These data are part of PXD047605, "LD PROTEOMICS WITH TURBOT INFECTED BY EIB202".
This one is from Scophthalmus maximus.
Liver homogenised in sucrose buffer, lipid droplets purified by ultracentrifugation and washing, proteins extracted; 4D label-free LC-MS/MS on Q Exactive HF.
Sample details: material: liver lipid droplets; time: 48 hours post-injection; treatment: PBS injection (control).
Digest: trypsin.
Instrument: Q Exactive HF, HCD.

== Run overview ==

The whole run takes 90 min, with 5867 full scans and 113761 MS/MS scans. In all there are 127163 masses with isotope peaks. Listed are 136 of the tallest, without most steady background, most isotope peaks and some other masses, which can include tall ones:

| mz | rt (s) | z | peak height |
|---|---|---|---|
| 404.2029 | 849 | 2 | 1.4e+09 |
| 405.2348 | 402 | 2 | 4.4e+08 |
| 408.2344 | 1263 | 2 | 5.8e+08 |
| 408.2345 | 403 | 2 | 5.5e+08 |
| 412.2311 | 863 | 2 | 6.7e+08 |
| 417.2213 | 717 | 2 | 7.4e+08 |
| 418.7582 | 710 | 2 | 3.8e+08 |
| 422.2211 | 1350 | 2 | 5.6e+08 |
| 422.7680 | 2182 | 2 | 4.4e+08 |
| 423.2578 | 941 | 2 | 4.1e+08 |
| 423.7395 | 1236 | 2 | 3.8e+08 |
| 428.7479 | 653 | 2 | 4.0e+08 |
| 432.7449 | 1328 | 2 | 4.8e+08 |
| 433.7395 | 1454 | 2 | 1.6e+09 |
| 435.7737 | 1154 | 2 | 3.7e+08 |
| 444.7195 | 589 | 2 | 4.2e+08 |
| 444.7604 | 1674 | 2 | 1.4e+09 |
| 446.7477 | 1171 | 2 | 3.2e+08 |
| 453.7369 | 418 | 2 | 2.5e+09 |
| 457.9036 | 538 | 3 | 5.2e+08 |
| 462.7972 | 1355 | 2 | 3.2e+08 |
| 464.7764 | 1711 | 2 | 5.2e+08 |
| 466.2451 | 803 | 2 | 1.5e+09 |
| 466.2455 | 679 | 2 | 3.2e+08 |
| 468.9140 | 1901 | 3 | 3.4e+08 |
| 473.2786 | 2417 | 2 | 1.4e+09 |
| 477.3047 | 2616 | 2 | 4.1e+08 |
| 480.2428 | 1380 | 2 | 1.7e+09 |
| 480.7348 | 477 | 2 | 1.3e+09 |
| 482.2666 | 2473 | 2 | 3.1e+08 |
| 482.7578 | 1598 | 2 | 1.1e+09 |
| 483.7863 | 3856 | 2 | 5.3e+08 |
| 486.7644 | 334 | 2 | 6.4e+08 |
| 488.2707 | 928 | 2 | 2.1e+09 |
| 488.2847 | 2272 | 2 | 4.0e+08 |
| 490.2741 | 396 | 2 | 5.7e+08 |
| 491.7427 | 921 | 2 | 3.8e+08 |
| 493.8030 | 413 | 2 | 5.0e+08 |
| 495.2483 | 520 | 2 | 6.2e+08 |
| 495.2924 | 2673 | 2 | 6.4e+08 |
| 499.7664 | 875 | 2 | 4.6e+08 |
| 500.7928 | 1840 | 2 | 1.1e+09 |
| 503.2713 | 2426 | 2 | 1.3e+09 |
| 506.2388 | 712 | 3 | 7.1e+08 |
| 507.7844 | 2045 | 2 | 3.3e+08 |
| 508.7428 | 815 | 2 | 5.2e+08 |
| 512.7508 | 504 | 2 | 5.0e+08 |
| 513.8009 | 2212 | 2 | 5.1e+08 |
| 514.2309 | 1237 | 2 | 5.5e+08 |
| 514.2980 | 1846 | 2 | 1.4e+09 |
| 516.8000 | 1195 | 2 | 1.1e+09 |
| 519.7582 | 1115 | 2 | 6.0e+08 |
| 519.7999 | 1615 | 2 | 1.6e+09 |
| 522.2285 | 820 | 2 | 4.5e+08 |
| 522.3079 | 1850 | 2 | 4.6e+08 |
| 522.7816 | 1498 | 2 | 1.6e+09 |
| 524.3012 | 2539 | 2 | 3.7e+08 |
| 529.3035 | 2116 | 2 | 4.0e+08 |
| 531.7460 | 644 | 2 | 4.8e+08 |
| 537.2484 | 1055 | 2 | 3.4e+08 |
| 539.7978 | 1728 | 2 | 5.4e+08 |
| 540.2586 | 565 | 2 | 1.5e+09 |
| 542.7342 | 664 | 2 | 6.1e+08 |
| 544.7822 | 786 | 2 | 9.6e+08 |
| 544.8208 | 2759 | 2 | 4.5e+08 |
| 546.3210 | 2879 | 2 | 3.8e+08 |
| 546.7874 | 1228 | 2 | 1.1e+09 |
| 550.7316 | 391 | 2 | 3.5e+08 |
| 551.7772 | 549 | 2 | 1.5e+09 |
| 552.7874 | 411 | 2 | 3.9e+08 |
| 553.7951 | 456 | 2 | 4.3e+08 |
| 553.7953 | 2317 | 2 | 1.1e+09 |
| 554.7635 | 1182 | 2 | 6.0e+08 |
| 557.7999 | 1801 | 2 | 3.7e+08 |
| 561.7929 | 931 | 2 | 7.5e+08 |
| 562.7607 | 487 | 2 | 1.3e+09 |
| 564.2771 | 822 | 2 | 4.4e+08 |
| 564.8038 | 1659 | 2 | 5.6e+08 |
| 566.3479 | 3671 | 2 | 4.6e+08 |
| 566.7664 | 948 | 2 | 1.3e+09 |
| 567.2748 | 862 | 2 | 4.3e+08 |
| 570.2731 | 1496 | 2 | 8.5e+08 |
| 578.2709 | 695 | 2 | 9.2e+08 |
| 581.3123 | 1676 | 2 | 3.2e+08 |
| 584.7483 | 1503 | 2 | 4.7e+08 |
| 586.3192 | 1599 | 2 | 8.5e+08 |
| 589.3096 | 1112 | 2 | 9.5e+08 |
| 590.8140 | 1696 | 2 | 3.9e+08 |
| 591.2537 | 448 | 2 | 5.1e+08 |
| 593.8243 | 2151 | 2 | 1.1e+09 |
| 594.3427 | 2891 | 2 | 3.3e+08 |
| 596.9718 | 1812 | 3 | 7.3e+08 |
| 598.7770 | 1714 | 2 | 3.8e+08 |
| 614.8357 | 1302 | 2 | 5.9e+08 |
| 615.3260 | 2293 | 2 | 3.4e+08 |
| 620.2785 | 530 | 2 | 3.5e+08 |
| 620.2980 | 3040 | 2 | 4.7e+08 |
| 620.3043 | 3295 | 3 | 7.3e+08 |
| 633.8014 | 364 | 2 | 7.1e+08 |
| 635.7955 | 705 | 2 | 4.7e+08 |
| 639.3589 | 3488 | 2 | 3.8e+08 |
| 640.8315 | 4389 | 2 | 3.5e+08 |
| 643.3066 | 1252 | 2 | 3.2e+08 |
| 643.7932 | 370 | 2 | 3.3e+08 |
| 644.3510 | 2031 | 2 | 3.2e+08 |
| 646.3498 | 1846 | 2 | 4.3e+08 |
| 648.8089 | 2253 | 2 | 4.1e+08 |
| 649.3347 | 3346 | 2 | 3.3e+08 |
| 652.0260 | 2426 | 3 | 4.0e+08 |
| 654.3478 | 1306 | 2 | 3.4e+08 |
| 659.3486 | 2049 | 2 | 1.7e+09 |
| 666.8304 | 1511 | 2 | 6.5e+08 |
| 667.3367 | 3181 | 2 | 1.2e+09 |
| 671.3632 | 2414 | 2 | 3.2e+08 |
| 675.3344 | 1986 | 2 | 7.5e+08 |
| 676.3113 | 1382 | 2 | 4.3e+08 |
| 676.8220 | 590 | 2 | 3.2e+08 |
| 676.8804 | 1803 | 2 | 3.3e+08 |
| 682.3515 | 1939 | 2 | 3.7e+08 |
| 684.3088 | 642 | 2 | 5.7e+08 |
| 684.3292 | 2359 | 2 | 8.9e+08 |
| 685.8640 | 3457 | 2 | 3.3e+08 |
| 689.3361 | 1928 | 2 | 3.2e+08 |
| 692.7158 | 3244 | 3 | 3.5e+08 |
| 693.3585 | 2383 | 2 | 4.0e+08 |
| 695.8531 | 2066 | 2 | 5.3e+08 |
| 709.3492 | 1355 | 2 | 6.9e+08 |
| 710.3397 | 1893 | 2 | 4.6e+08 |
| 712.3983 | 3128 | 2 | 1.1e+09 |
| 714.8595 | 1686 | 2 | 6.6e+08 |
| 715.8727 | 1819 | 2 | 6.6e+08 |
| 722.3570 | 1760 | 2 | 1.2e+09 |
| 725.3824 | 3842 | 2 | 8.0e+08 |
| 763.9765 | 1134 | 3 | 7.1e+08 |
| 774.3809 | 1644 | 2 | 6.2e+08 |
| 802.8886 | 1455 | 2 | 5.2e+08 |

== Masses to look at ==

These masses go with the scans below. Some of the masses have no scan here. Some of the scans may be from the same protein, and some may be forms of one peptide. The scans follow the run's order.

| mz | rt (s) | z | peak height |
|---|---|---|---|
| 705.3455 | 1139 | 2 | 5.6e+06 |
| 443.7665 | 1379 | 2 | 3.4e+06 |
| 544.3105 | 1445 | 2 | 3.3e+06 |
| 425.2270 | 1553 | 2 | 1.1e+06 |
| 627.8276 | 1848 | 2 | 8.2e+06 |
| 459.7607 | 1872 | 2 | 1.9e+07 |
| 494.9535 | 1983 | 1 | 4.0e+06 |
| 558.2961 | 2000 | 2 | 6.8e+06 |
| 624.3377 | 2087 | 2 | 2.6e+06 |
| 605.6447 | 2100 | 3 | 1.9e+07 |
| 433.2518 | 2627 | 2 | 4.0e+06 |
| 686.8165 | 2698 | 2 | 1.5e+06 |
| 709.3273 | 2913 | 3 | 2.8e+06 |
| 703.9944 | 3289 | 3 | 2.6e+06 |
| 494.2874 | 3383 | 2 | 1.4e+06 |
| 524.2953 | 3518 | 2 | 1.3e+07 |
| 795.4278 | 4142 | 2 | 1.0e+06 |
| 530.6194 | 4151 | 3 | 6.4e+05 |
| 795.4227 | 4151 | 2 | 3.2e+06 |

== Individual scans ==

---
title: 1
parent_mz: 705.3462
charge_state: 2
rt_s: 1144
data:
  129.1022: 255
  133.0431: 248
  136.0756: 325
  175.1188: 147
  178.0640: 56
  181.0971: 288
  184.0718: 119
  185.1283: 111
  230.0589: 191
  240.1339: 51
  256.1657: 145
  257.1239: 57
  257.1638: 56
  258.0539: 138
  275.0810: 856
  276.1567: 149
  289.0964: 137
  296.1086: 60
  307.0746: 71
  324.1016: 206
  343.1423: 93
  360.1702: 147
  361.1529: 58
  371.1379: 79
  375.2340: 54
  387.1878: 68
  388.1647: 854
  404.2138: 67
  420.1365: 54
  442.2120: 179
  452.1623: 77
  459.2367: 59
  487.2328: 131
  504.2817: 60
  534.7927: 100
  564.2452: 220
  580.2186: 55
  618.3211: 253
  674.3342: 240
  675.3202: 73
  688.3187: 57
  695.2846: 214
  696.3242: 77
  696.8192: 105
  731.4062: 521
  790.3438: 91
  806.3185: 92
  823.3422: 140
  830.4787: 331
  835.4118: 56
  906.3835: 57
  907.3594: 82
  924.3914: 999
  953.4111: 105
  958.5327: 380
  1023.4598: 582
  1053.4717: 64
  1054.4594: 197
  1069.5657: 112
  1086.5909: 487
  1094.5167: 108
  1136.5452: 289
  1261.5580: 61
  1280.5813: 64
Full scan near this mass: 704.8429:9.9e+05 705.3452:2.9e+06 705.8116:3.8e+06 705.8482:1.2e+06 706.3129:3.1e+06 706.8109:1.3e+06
Putative peptide: YC[+57.0215]QQVLNETVR
Assignment confidence: 0.99
Assigned peaks:
immonium C(cam) 133.04
immonium Y 136.08
y1 175.12
y2-NH3 257.16
a2 296.11
b2 324.10
y3 375.23
b3 452.16
y4 504.28
y9-H2O^2+ 534.79
b4 580.22
y5 618.32
y6 731.41
y7 830.48
y8 958.53
y9-NH3 1069.57
y9 1086.59

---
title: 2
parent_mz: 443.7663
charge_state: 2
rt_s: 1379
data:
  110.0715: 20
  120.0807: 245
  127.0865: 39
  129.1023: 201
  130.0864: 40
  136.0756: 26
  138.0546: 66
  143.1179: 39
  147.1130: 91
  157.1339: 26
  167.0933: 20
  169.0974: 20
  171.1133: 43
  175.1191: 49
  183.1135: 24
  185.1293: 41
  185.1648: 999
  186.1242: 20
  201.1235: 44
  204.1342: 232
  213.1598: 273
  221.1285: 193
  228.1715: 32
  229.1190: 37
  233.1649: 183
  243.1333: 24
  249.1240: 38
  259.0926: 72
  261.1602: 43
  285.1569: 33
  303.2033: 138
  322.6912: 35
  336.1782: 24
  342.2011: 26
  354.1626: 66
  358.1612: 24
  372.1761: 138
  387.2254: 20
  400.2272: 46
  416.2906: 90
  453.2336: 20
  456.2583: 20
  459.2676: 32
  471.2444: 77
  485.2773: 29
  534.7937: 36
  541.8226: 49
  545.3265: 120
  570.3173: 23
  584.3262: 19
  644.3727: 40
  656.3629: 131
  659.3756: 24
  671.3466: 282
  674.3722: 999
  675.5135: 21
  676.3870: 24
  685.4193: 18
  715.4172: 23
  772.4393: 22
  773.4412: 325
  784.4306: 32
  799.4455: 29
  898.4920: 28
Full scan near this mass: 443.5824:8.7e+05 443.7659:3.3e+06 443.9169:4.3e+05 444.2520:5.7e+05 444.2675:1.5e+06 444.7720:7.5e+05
Putative peptide: LVEELVGK
Assignment confidence: 0.99
Assigned peaks:
y1-H2O 129.10
y1-NH3 130.09
y1 147.11
a2 185.16
y2-H2O 186.12
VE-CO internal 201.12
y2 204.13
b2 213.16
VE internal 229.12
EL internal 243.13
EE internal 259.09
y3 303.20
b3 342.20
VEE internal 358.16
EEL internal 372.18
y7^2+ 387.23
y4 416.29
b4-H2O 453.23
b4 471.24
y5 545.33
b5 584.33
y6-H2O 656.36
y6 674.37
y7 773.44

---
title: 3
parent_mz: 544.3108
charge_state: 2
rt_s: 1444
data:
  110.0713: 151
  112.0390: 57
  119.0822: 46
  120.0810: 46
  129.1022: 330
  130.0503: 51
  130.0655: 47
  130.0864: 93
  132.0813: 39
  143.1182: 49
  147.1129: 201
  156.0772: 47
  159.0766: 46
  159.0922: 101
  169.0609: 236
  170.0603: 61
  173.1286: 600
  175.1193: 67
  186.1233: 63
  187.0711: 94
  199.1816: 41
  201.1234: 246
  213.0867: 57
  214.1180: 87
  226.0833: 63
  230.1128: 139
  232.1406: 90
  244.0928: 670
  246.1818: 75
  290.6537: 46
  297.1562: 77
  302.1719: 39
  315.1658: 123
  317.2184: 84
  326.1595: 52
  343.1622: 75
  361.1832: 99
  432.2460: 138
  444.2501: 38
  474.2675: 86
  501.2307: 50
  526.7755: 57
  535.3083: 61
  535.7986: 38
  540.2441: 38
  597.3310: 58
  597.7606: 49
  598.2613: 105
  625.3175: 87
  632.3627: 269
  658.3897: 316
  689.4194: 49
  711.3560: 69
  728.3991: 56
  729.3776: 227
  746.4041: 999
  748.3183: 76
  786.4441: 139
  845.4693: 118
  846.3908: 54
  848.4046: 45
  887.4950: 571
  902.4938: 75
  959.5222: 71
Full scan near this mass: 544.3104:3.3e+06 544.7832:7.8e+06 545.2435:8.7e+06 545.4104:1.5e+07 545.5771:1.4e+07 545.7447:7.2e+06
Putative peptide: TVTQLALGER
Assignment confidence: 0.85
Close rivals: other, 0.15
Assigned peaks:
a2 173.13
y1 175.12
b2 201.12
b3 302.17
y3 361.18
y8^2+ 444.25
y4 474.27
prec-H2O^2+ 535.31
prec-NH3^2+ 535.80
y6 658.39
y7 786.44
y8 887.50

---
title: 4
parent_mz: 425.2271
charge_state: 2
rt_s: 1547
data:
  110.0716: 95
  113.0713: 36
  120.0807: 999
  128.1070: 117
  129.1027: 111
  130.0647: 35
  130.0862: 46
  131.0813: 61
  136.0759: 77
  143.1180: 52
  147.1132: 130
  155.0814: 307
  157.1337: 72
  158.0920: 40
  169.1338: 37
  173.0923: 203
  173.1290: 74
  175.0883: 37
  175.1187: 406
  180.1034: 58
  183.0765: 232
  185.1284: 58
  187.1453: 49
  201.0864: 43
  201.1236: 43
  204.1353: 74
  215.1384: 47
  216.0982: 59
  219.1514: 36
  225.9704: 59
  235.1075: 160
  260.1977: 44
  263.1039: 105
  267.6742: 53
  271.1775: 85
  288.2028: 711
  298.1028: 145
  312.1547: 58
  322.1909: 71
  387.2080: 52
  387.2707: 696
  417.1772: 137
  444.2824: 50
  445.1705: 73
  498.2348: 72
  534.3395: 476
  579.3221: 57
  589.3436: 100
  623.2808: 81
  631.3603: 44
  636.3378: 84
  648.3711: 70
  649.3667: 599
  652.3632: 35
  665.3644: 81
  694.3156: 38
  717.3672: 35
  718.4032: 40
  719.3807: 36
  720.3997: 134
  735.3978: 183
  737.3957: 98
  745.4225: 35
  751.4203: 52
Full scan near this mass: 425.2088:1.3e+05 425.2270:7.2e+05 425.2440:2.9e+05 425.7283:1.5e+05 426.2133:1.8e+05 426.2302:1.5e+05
Putative peptide: EADFVLR
Assignment confidence: 0.99
Assigned peaks:
immonium F 120.08
y1-NH3 158.09
a2 173.09
y1 175.12
b2-H2O 183.08
b2 201.09
DF-CO internal 235.11
DF internal 263.10
y4^2+ 267.67
y2-NH3 271.18
y2 288.20
b3-H2O 298.10
y3 387.27
b4-H2O 445.17
y4 534.34
y5-H2O 631.36
y5 649.37
y6 720.40

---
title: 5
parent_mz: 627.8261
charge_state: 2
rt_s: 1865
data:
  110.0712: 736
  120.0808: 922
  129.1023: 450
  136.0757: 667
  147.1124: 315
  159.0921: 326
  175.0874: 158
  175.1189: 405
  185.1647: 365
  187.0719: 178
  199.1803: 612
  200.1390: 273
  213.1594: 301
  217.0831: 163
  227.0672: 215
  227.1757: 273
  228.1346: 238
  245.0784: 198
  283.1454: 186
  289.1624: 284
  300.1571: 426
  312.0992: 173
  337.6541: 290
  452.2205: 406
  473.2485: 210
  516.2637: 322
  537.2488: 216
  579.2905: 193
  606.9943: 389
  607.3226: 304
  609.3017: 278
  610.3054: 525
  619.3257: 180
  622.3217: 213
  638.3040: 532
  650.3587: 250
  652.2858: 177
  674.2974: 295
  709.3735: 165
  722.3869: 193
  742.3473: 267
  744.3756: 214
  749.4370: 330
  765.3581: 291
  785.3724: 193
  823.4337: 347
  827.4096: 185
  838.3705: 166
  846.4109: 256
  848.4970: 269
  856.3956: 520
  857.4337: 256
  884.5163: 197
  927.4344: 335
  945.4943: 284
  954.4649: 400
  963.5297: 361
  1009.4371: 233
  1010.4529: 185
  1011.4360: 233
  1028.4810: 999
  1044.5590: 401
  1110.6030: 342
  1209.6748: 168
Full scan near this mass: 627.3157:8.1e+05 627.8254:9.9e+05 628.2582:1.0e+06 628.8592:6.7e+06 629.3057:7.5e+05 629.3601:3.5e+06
Putative peptide: LLTANYEFQR
Assignment confidence: 0.99
Assigned peaks:
immonium F 120.08
immonium Y 136.08
y1 175.12
a2 199.18
b2 227.18
y4 579.29
y5 742.35
y6 856.40
y7 927.43
y8 1028.48

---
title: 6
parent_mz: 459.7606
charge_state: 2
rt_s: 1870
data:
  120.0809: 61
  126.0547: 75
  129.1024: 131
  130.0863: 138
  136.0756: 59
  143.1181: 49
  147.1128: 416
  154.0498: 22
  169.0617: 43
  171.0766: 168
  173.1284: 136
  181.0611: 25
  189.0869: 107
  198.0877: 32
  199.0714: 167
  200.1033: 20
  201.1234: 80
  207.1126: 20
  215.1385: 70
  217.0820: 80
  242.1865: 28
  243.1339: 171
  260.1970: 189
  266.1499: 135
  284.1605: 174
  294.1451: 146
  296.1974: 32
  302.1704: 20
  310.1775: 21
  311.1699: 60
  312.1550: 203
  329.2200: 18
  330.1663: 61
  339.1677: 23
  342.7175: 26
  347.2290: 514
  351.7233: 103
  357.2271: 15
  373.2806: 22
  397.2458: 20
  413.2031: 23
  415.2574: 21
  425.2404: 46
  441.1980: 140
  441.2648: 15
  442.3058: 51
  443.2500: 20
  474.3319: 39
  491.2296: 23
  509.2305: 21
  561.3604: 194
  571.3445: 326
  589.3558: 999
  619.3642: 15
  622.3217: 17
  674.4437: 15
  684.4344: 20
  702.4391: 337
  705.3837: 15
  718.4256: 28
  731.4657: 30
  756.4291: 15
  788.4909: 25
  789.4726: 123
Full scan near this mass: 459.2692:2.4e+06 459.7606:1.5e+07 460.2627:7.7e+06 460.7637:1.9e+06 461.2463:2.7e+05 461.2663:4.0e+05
Putative peptide: no confident match

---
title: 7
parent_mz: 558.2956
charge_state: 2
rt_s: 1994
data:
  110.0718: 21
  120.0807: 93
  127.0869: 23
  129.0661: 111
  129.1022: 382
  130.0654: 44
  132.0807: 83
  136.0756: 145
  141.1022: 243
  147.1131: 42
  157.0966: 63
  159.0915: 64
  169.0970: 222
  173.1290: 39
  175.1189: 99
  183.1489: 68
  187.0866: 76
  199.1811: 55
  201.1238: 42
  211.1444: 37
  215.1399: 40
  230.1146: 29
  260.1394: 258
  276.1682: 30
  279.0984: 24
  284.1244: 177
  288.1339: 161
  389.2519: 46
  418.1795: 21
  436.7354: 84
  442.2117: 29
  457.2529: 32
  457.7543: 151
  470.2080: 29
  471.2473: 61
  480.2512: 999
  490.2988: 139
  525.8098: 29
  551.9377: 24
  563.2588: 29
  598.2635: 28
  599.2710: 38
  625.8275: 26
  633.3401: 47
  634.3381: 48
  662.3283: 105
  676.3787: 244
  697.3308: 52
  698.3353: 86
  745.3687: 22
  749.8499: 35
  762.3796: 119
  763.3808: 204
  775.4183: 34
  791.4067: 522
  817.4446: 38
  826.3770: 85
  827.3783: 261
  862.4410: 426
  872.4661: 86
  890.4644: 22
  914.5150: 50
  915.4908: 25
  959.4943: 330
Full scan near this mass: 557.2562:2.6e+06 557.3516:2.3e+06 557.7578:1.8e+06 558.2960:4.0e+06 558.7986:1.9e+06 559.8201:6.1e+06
Putative peptide: GVPADWTITR
Assignment confidence: 0.99
Assigned peaks:
a2 129.10
PA-CO internal 141.10
b2 157.10
immonium W 159.09
PA internal 169.10
y1 175.12
TI internal 215.14
WT-CO internal 260.14
y2 276.17
PAD internal 284.12
WT internal 288.13
y3 389.25
y8-H2O^2+ 471.25
y8^2+ 480.25
y4 490.30
y5 676.38
y6 791.41
y7 862.44
y8 959.49

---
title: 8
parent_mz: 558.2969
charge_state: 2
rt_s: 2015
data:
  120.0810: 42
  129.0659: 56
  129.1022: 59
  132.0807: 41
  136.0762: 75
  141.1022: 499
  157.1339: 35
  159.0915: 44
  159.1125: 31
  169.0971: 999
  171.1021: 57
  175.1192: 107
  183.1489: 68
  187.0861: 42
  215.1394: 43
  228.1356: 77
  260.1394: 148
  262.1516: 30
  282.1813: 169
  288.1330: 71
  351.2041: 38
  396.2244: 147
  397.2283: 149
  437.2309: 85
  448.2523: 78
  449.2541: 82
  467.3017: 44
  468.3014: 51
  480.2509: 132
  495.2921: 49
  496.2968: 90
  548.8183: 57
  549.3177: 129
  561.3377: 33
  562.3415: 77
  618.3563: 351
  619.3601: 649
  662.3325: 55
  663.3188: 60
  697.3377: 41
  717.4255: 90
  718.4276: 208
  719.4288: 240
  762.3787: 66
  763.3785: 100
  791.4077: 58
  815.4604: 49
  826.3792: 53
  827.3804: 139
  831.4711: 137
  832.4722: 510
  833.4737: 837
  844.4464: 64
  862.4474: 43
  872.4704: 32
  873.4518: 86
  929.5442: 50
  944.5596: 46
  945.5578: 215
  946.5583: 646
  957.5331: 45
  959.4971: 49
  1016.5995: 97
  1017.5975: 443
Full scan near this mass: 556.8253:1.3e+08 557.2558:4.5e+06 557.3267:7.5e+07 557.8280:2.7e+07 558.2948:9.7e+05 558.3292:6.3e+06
The same precursor as scan 7 and at about the same time. Recurring here: scan 7's y1, y6, y7, y8 and y8^2+.
Putative peptide: GVPADWTITR
Assignment confidence: 0.90
Assigned peaks:
a2 129.10
immonium W 159.09
y1 175.12
y8^2+ 480.25
y6 791.41
y7 862.45
y8 959.50

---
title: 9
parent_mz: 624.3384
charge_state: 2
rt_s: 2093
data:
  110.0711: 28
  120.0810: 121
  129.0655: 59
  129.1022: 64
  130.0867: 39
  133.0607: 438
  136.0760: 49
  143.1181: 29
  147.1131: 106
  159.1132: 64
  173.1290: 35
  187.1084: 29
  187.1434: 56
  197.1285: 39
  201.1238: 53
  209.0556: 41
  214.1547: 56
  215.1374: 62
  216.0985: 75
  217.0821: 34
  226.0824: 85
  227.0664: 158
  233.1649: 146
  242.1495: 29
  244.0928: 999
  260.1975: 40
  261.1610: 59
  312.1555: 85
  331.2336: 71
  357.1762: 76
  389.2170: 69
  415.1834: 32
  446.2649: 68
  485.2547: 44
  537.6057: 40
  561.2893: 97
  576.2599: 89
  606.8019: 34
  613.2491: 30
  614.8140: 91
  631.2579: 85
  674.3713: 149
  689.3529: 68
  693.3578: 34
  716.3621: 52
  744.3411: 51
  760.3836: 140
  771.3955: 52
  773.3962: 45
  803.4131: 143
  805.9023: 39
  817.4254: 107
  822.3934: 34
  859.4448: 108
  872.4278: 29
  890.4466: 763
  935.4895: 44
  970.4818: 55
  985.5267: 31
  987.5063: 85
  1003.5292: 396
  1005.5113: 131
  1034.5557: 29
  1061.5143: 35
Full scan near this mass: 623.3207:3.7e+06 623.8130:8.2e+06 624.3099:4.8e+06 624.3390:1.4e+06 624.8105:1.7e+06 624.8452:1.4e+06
Putative peptide: IFQVAIGGEGEK
Assignment confidence: 0.90
Assigned peaks:
immonium F 120.08
y1-H2O 129.10
y1-NH3 130.09
y1 147.11
a2 233.16
b2 261.16
b3 389.22
y10-H2O^2+ 485.25
y6 576.26
y7 689.35
y8 760.38
y9 859.44
y10-NH3 970.48
y10 987.51
Probable co-eluting peptide: DQISEIDDAIK [z=2] - b2 244.09, y2 260.20, y3 331.23, b3 357.18, y5 561.29, y6 674.37, y7 803.41, y8 890.45, y9 1003.53

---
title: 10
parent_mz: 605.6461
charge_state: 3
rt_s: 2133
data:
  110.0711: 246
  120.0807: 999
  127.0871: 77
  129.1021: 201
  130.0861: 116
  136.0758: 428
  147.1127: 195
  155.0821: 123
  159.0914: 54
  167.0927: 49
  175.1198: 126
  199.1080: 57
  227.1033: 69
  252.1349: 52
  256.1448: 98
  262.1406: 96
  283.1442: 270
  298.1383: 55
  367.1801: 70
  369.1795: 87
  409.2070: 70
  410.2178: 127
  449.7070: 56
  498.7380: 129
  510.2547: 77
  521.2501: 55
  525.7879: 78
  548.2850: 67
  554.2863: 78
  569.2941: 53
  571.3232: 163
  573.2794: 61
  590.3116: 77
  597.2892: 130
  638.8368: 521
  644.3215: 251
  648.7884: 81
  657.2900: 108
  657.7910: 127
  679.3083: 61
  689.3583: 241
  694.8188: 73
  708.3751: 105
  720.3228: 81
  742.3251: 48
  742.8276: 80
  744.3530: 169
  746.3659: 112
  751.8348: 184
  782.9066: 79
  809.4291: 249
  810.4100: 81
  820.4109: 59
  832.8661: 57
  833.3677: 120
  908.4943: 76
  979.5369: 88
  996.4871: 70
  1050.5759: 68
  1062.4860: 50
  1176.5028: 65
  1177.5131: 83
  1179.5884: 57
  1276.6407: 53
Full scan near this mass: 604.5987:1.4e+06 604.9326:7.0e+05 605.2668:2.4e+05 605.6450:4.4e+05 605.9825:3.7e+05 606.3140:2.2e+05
Putative peptide: no confident match

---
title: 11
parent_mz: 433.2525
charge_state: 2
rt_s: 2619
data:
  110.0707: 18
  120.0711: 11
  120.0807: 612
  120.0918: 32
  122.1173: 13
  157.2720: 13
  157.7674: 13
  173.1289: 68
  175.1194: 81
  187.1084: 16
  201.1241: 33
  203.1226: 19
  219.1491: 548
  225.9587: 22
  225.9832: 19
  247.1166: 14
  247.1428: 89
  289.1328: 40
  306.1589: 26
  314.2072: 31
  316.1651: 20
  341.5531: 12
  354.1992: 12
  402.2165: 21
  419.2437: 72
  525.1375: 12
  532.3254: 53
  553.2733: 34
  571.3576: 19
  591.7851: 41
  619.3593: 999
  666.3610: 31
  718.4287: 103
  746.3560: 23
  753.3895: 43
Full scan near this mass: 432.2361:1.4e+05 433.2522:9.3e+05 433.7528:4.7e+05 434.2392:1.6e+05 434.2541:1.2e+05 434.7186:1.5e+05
Putative peptide: FVSILMR
Assignment confidence: 0.99
Assigned peaks:
immonium F 120.08
SI-CO internal 173.13
y1 175.12
VS internal 187.11
SI internal 201.12
a2 219.15
b2 247.14
y2-NH3 289.13
y2 306.16
SIL internal 314.21
b3-H2O 316.17
y3-NH3 402.22
y3 419.24
y4 532.33
y5 619.36
y6 718.43

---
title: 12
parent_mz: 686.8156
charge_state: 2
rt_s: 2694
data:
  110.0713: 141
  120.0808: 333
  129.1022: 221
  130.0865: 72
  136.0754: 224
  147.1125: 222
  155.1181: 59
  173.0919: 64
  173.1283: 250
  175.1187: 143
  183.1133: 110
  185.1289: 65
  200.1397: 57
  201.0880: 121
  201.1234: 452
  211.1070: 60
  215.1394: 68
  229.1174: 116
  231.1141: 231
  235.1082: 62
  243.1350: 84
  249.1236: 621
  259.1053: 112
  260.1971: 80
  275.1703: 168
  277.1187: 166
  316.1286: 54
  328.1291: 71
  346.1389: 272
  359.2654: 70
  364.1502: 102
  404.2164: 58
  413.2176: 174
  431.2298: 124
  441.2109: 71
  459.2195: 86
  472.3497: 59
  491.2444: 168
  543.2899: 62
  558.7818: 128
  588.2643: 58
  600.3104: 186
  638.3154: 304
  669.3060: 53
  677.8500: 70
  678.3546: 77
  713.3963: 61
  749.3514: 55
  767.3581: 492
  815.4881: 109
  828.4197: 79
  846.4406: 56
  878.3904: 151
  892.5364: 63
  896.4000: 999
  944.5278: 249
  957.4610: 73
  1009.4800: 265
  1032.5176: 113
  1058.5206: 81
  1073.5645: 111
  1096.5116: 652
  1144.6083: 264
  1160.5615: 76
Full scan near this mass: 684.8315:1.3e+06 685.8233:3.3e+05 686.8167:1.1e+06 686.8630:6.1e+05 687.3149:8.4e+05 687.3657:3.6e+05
Putative peptide: EFSIEEFSEGAK
Assignment confidence: 0.99
Assigned peaks:
immonium F 120.08
y1-H2O 129.10
y1-NH3 130.09
y1 147.11
y2-H2O 200.14
y2-NH3 201.12
IE-CO internal 215.14
FS internal 235.11
IE internal 243.14
a2 249.12
b2-H2O 259.11
y3 275.17
b2 277.12
b3-H2O 346.14
b3 364.15
y4 404.22
b4-H2O 459.22
y5 491.24
b5-H2O 588.26
y6 638.32
y7-H2O 749.35
y7 767.36
y8-H2O 878.39
y8 896.40
y9 1009.48
y10 1096.51

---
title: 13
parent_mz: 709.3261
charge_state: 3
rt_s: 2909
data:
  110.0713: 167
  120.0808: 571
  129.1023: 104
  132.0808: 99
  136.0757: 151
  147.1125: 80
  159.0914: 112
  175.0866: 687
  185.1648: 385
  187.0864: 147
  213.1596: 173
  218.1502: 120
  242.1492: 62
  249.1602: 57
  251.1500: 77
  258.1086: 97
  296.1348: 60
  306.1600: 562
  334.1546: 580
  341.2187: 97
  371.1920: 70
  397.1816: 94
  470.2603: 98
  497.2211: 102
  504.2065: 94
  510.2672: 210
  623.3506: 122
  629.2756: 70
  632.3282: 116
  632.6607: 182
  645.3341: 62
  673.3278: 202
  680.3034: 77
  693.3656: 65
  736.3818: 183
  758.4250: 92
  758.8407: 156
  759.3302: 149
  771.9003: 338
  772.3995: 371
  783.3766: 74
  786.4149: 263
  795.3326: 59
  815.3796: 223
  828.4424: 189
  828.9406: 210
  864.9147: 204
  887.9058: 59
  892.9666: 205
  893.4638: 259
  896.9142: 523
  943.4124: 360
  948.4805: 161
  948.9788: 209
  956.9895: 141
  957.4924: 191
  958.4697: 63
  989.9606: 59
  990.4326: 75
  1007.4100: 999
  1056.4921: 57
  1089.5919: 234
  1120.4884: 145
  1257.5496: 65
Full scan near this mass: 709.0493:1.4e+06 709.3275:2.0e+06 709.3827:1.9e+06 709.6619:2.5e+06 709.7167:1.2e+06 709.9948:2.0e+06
Putative peptide: FWYLTSAHIPDDAM[+15.9949]EGTR
Assignment confidence: 0.99
Assigned peaks:
immonium H 110.07
immonium F 120.08
immonium Y 136.08
immonium W 159.09
y5-H2O^2+ 296.13
a2 306.16
b2 334.15
TSAH internal 397.18
b3 497.22
y9^2+ 504.21
y11^2+ 629.28
y6 680.30
y14^2+ 758.84
y15-CH4SO^2+ 783.38
y7 795.33
y15^2+ 815.38
y16-CH4SO^2+ 864.91
y16-H2O^2+ 887.91
y16^2+ 896.91
y9-CH4SO 943.41
y17^2+ 989.96
y9 1007.41
y10-CH4SO 1056.49
y10 1120.49
y11 1257.55

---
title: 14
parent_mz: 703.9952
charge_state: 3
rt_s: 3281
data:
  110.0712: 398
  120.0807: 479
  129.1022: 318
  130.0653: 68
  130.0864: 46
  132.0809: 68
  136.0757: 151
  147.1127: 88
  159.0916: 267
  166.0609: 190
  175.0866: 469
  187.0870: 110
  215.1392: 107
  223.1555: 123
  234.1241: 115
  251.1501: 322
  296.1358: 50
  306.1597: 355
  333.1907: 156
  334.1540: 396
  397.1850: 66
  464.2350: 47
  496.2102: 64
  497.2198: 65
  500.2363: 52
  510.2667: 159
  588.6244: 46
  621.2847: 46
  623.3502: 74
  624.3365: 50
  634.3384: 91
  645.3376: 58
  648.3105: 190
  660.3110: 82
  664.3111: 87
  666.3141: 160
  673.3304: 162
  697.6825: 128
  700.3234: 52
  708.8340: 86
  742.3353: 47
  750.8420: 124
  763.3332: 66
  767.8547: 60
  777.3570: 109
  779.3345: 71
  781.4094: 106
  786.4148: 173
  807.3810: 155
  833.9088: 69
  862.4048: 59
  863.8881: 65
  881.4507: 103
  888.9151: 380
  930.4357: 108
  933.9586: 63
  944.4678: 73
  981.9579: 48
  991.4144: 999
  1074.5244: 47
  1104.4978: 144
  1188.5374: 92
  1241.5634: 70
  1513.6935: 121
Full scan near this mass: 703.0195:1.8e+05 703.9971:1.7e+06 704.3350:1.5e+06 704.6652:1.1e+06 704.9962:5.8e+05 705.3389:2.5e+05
Against scan 13, the neutral mass is about 15.99 Da lighter. The peaks in common include that scan's b2 and b3. Shifted by that mass, divided by the ion's charge: scan 13's y6 to 664.31, y7 to 779.33, y9 to 991.41, y9^2+ to 496.21, y10 to 1104.50.
Putative peptide: FWYLTSAHIPDDAMEGTR
Assignment confidence: 0.99
Assigned peaks:
immonium H 110.07
immonium F 120.08
immonium Y 136.08
immonium W 159.09
LT internal 215.14
SAH internal 296.14
a2 306.16
y3 333.19
b2 334.15
TSAH internal 397.19
y9^2+ 496.21
b3 497.22
y11^2+ 621.28
y6 664.31
b11^2+ 666.31
y13^2+ 700.32
y14-NH3^2+ 742.34
y14^2+ 750.84
y7 779.33
y15^2+ 807.38
y16^2+ 888.92
y17^2+ 981.96
y9 991.41
y10 1104.50
y11 1241.56
Probable co-eluting peptide: IHSMKPEVDEYFGLMWK [z=3] - y1 147.11, b2 251.15, y3 464.24, y5 634.34, y6 781.41, y7 944.47, y9 1188.54

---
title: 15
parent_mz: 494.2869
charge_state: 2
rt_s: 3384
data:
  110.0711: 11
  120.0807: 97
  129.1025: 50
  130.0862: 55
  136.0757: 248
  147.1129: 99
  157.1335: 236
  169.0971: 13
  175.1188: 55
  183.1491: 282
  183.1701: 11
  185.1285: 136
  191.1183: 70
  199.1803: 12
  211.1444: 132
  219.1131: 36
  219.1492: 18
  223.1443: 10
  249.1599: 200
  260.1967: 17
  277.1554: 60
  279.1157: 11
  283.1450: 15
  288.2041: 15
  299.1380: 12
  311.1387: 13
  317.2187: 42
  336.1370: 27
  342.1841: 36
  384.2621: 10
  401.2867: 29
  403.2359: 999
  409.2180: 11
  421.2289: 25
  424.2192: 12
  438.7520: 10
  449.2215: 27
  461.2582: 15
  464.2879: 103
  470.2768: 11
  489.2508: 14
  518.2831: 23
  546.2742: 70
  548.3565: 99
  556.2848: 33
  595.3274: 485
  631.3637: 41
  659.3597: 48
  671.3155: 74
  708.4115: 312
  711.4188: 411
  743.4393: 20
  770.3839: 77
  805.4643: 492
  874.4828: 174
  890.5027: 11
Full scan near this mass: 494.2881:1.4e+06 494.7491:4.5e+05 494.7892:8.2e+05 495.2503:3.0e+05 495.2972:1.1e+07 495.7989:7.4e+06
Putative peptide: IYYFLIR
Assignment confidence: 0.99
Assigned peaks:
immonium F 120.08
immonium Y 136.08
y1 175.12
a2 249.16
b2 277.16
y2 288.20
y3-NH3 384.26
y3 401.29
y4 548.36
y5 711.42
y6 874.48
Probable co-eluting peptide: AFVDFFSR [z=2] - b2 219.11, y3 409.22, y4 556.28, y5 671.32, y6 770.38

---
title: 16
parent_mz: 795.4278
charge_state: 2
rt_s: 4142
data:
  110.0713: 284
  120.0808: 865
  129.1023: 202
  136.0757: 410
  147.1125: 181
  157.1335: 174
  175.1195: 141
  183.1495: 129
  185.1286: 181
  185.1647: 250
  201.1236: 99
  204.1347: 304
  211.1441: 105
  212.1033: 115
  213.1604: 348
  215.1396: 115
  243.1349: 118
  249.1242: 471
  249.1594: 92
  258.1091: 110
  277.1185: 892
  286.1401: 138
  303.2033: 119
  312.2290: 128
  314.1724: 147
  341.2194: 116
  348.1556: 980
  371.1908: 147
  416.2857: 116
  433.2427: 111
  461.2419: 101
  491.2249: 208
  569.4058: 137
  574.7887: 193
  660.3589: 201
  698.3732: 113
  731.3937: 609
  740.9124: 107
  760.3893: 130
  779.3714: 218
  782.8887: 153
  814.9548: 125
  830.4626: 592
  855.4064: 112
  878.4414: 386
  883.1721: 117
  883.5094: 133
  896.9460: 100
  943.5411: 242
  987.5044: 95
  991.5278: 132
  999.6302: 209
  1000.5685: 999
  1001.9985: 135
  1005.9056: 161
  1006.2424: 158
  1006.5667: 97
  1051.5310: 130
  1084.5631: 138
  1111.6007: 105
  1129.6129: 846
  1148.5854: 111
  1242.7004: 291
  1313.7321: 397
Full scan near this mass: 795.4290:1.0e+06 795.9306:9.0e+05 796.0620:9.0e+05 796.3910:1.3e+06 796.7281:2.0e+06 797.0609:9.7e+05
Putative peptide: FEALEGLVAEDLVGK
Assignment confidence: 0.99
Assigned peaks:
immonium F 120.08
y1-H2O 129.10
y1 147.11
AL-CO internal 157.13
AL internal 185.13
LV-CO internal 185.16
y2 204.13
LV internal 213.16
LE-CO internal 215.14
LE internal 243.13
a2 249.12
b2 277.12
y3 303.20
EAL internal 314.17
GLVA internal 341.22
b3 348.16
ALEG internal 371.19
y4 416.29
a4 433.24
b4 461.24
y6 660.36
y7 731.39
b7 760.39
y8 830.46
y9 943.54
y10 1000.57
y11-H2O 1111.60
y11 1129.61
y12 1242.70
y13 1313.73

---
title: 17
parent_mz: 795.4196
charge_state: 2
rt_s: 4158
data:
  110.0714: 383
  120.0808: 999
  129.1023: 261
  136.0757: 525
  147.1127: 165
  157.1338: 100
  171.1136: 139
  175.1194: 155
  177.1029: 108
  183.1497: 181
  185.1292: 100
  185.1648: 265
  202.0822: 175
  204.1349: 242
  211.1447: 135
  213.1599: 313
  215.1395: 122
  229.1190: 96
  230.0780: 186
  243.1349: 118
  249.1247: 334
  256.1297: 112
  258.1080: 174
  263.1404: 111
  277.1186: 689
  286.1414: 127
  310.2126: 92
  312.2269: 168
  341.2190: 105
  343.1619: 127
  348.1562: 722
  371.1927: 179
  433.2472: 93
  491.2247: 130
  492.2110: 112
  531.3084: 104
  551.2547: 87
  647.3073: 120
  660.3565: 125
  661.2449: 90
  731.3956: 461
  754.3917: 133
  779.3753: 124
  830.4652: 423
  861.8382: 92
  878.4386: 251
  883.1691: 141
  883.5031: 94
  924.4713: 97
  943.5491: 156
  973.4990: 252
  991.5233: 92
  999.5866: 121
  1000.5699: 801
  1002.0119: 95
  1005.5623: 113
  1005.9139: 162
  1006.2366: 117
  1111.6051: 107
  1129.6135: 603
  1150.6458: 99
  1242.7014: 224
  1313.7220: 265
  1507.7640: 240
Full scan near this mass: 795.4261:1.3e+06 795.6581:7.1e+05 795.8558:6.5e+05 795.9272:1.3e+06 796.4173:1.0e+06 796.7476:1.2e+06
The same precursor as scan 16 and at about the same time. The peaks in common include scan 16's y6, y7, y8, y9, y10, y11, y12 and y13.
Putative peptide: FEALEGLVAEDLVGK
Assignment confidence: 0.90
Assigned peaks:
immonium F 120.08
y1-H2O 129.10
y1 147.11
AL-CO internal 157.13
GL internal 171.11
AL internal 185.13
LV-CO internal 185.16
y2 204.13
LV internal 213.16
LE-CO internal 215.14
DL internal 229.12
LE internal 243.13
a2 249.12
b2 277.12
GLVA internal 341.22
b3 348.16
ALEG internal 371.19
b6 647.31
y6 660.36
y7 731.40
y8 830.47
y9 943.55
y10 1000.57
y11-H2O 1111.61
y11 1129.61
y12 1242.70
y13 1313.72

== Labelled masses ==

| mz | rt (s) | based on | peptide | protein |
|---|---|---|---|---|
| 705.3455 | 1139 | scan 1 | YC[+57.0215]QQVLNETVR | Cytochrome P450, family 20, subfamily A, polypeptide 1 (A0A2U9AX13) |
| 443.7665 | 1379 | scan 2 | LVEELVGK | Cytochrome P450, family 20, subfamily A, polypeptide 1 (A0A2U9AX13) |
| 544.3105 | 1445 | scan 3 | TVTQLALGER | Cytochrome P450, family 20, subfamily A, polypeptide 1 (A0A2U9AX13) |
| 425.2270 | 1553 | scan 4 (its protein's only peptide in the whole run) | EADFVLR | calpain-2 (A0A6A4SXV1) (rests on one peptide) |
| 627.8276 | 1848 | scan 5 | LLTANYEFQR | maip1 |
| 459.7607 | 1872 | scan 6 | unknown | - |
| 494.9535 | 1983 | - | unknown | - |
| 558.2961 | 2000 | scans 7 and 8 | GVPADWTITR | maip1 |
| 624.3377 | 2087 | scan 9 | IFQVAIGGEGEK | maip1 |
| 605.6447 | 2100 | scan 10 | unknown | - |
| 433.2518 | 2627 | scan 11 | FVSILMR | maip1 |
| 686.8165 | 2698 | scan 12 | EFSIEEFSEGAK | maip1 |
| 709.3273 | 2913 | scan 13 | FWYLTSAHIPDDAM[+15.9949]EGTR | maip1 |
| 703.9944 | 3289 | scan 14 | FWYLTSAHIPDDAMEGTR | maip1 |
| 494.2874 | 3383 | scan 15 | IYYFLIR | maip1 |
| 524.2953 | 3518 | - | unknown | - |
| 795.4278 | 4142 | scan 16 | FEALEGLVAEDLVGK | maip1 |
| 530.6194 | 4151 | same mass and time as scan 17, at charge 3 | FEALEGLVAEDLVGK | maip1 |
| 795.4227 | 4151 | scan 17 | FEALEGLVAEDLVGK | maip1 |

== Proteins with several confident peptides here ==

- Scans 1, 2 and 3: 3 peptides of Cytochrome P450, family 20, subfamily A, polypeptide 1 (LOC118316750, A0A2U9AX13). These scans cover residues 146-153, 176-185 and 325-335 of its 462 residues.
- Scans 5, 7, 8, 9, 11, 12, 13, 14, 15, 16 and 17: 8 peptides of Matrix AAA peptidase interacting protein 1 (maip1, A0A8D3B8B4). These scans cover residues 97-103, 109-120, 135-149, 191-227, 232-241 and 246-255 of its 263 residues.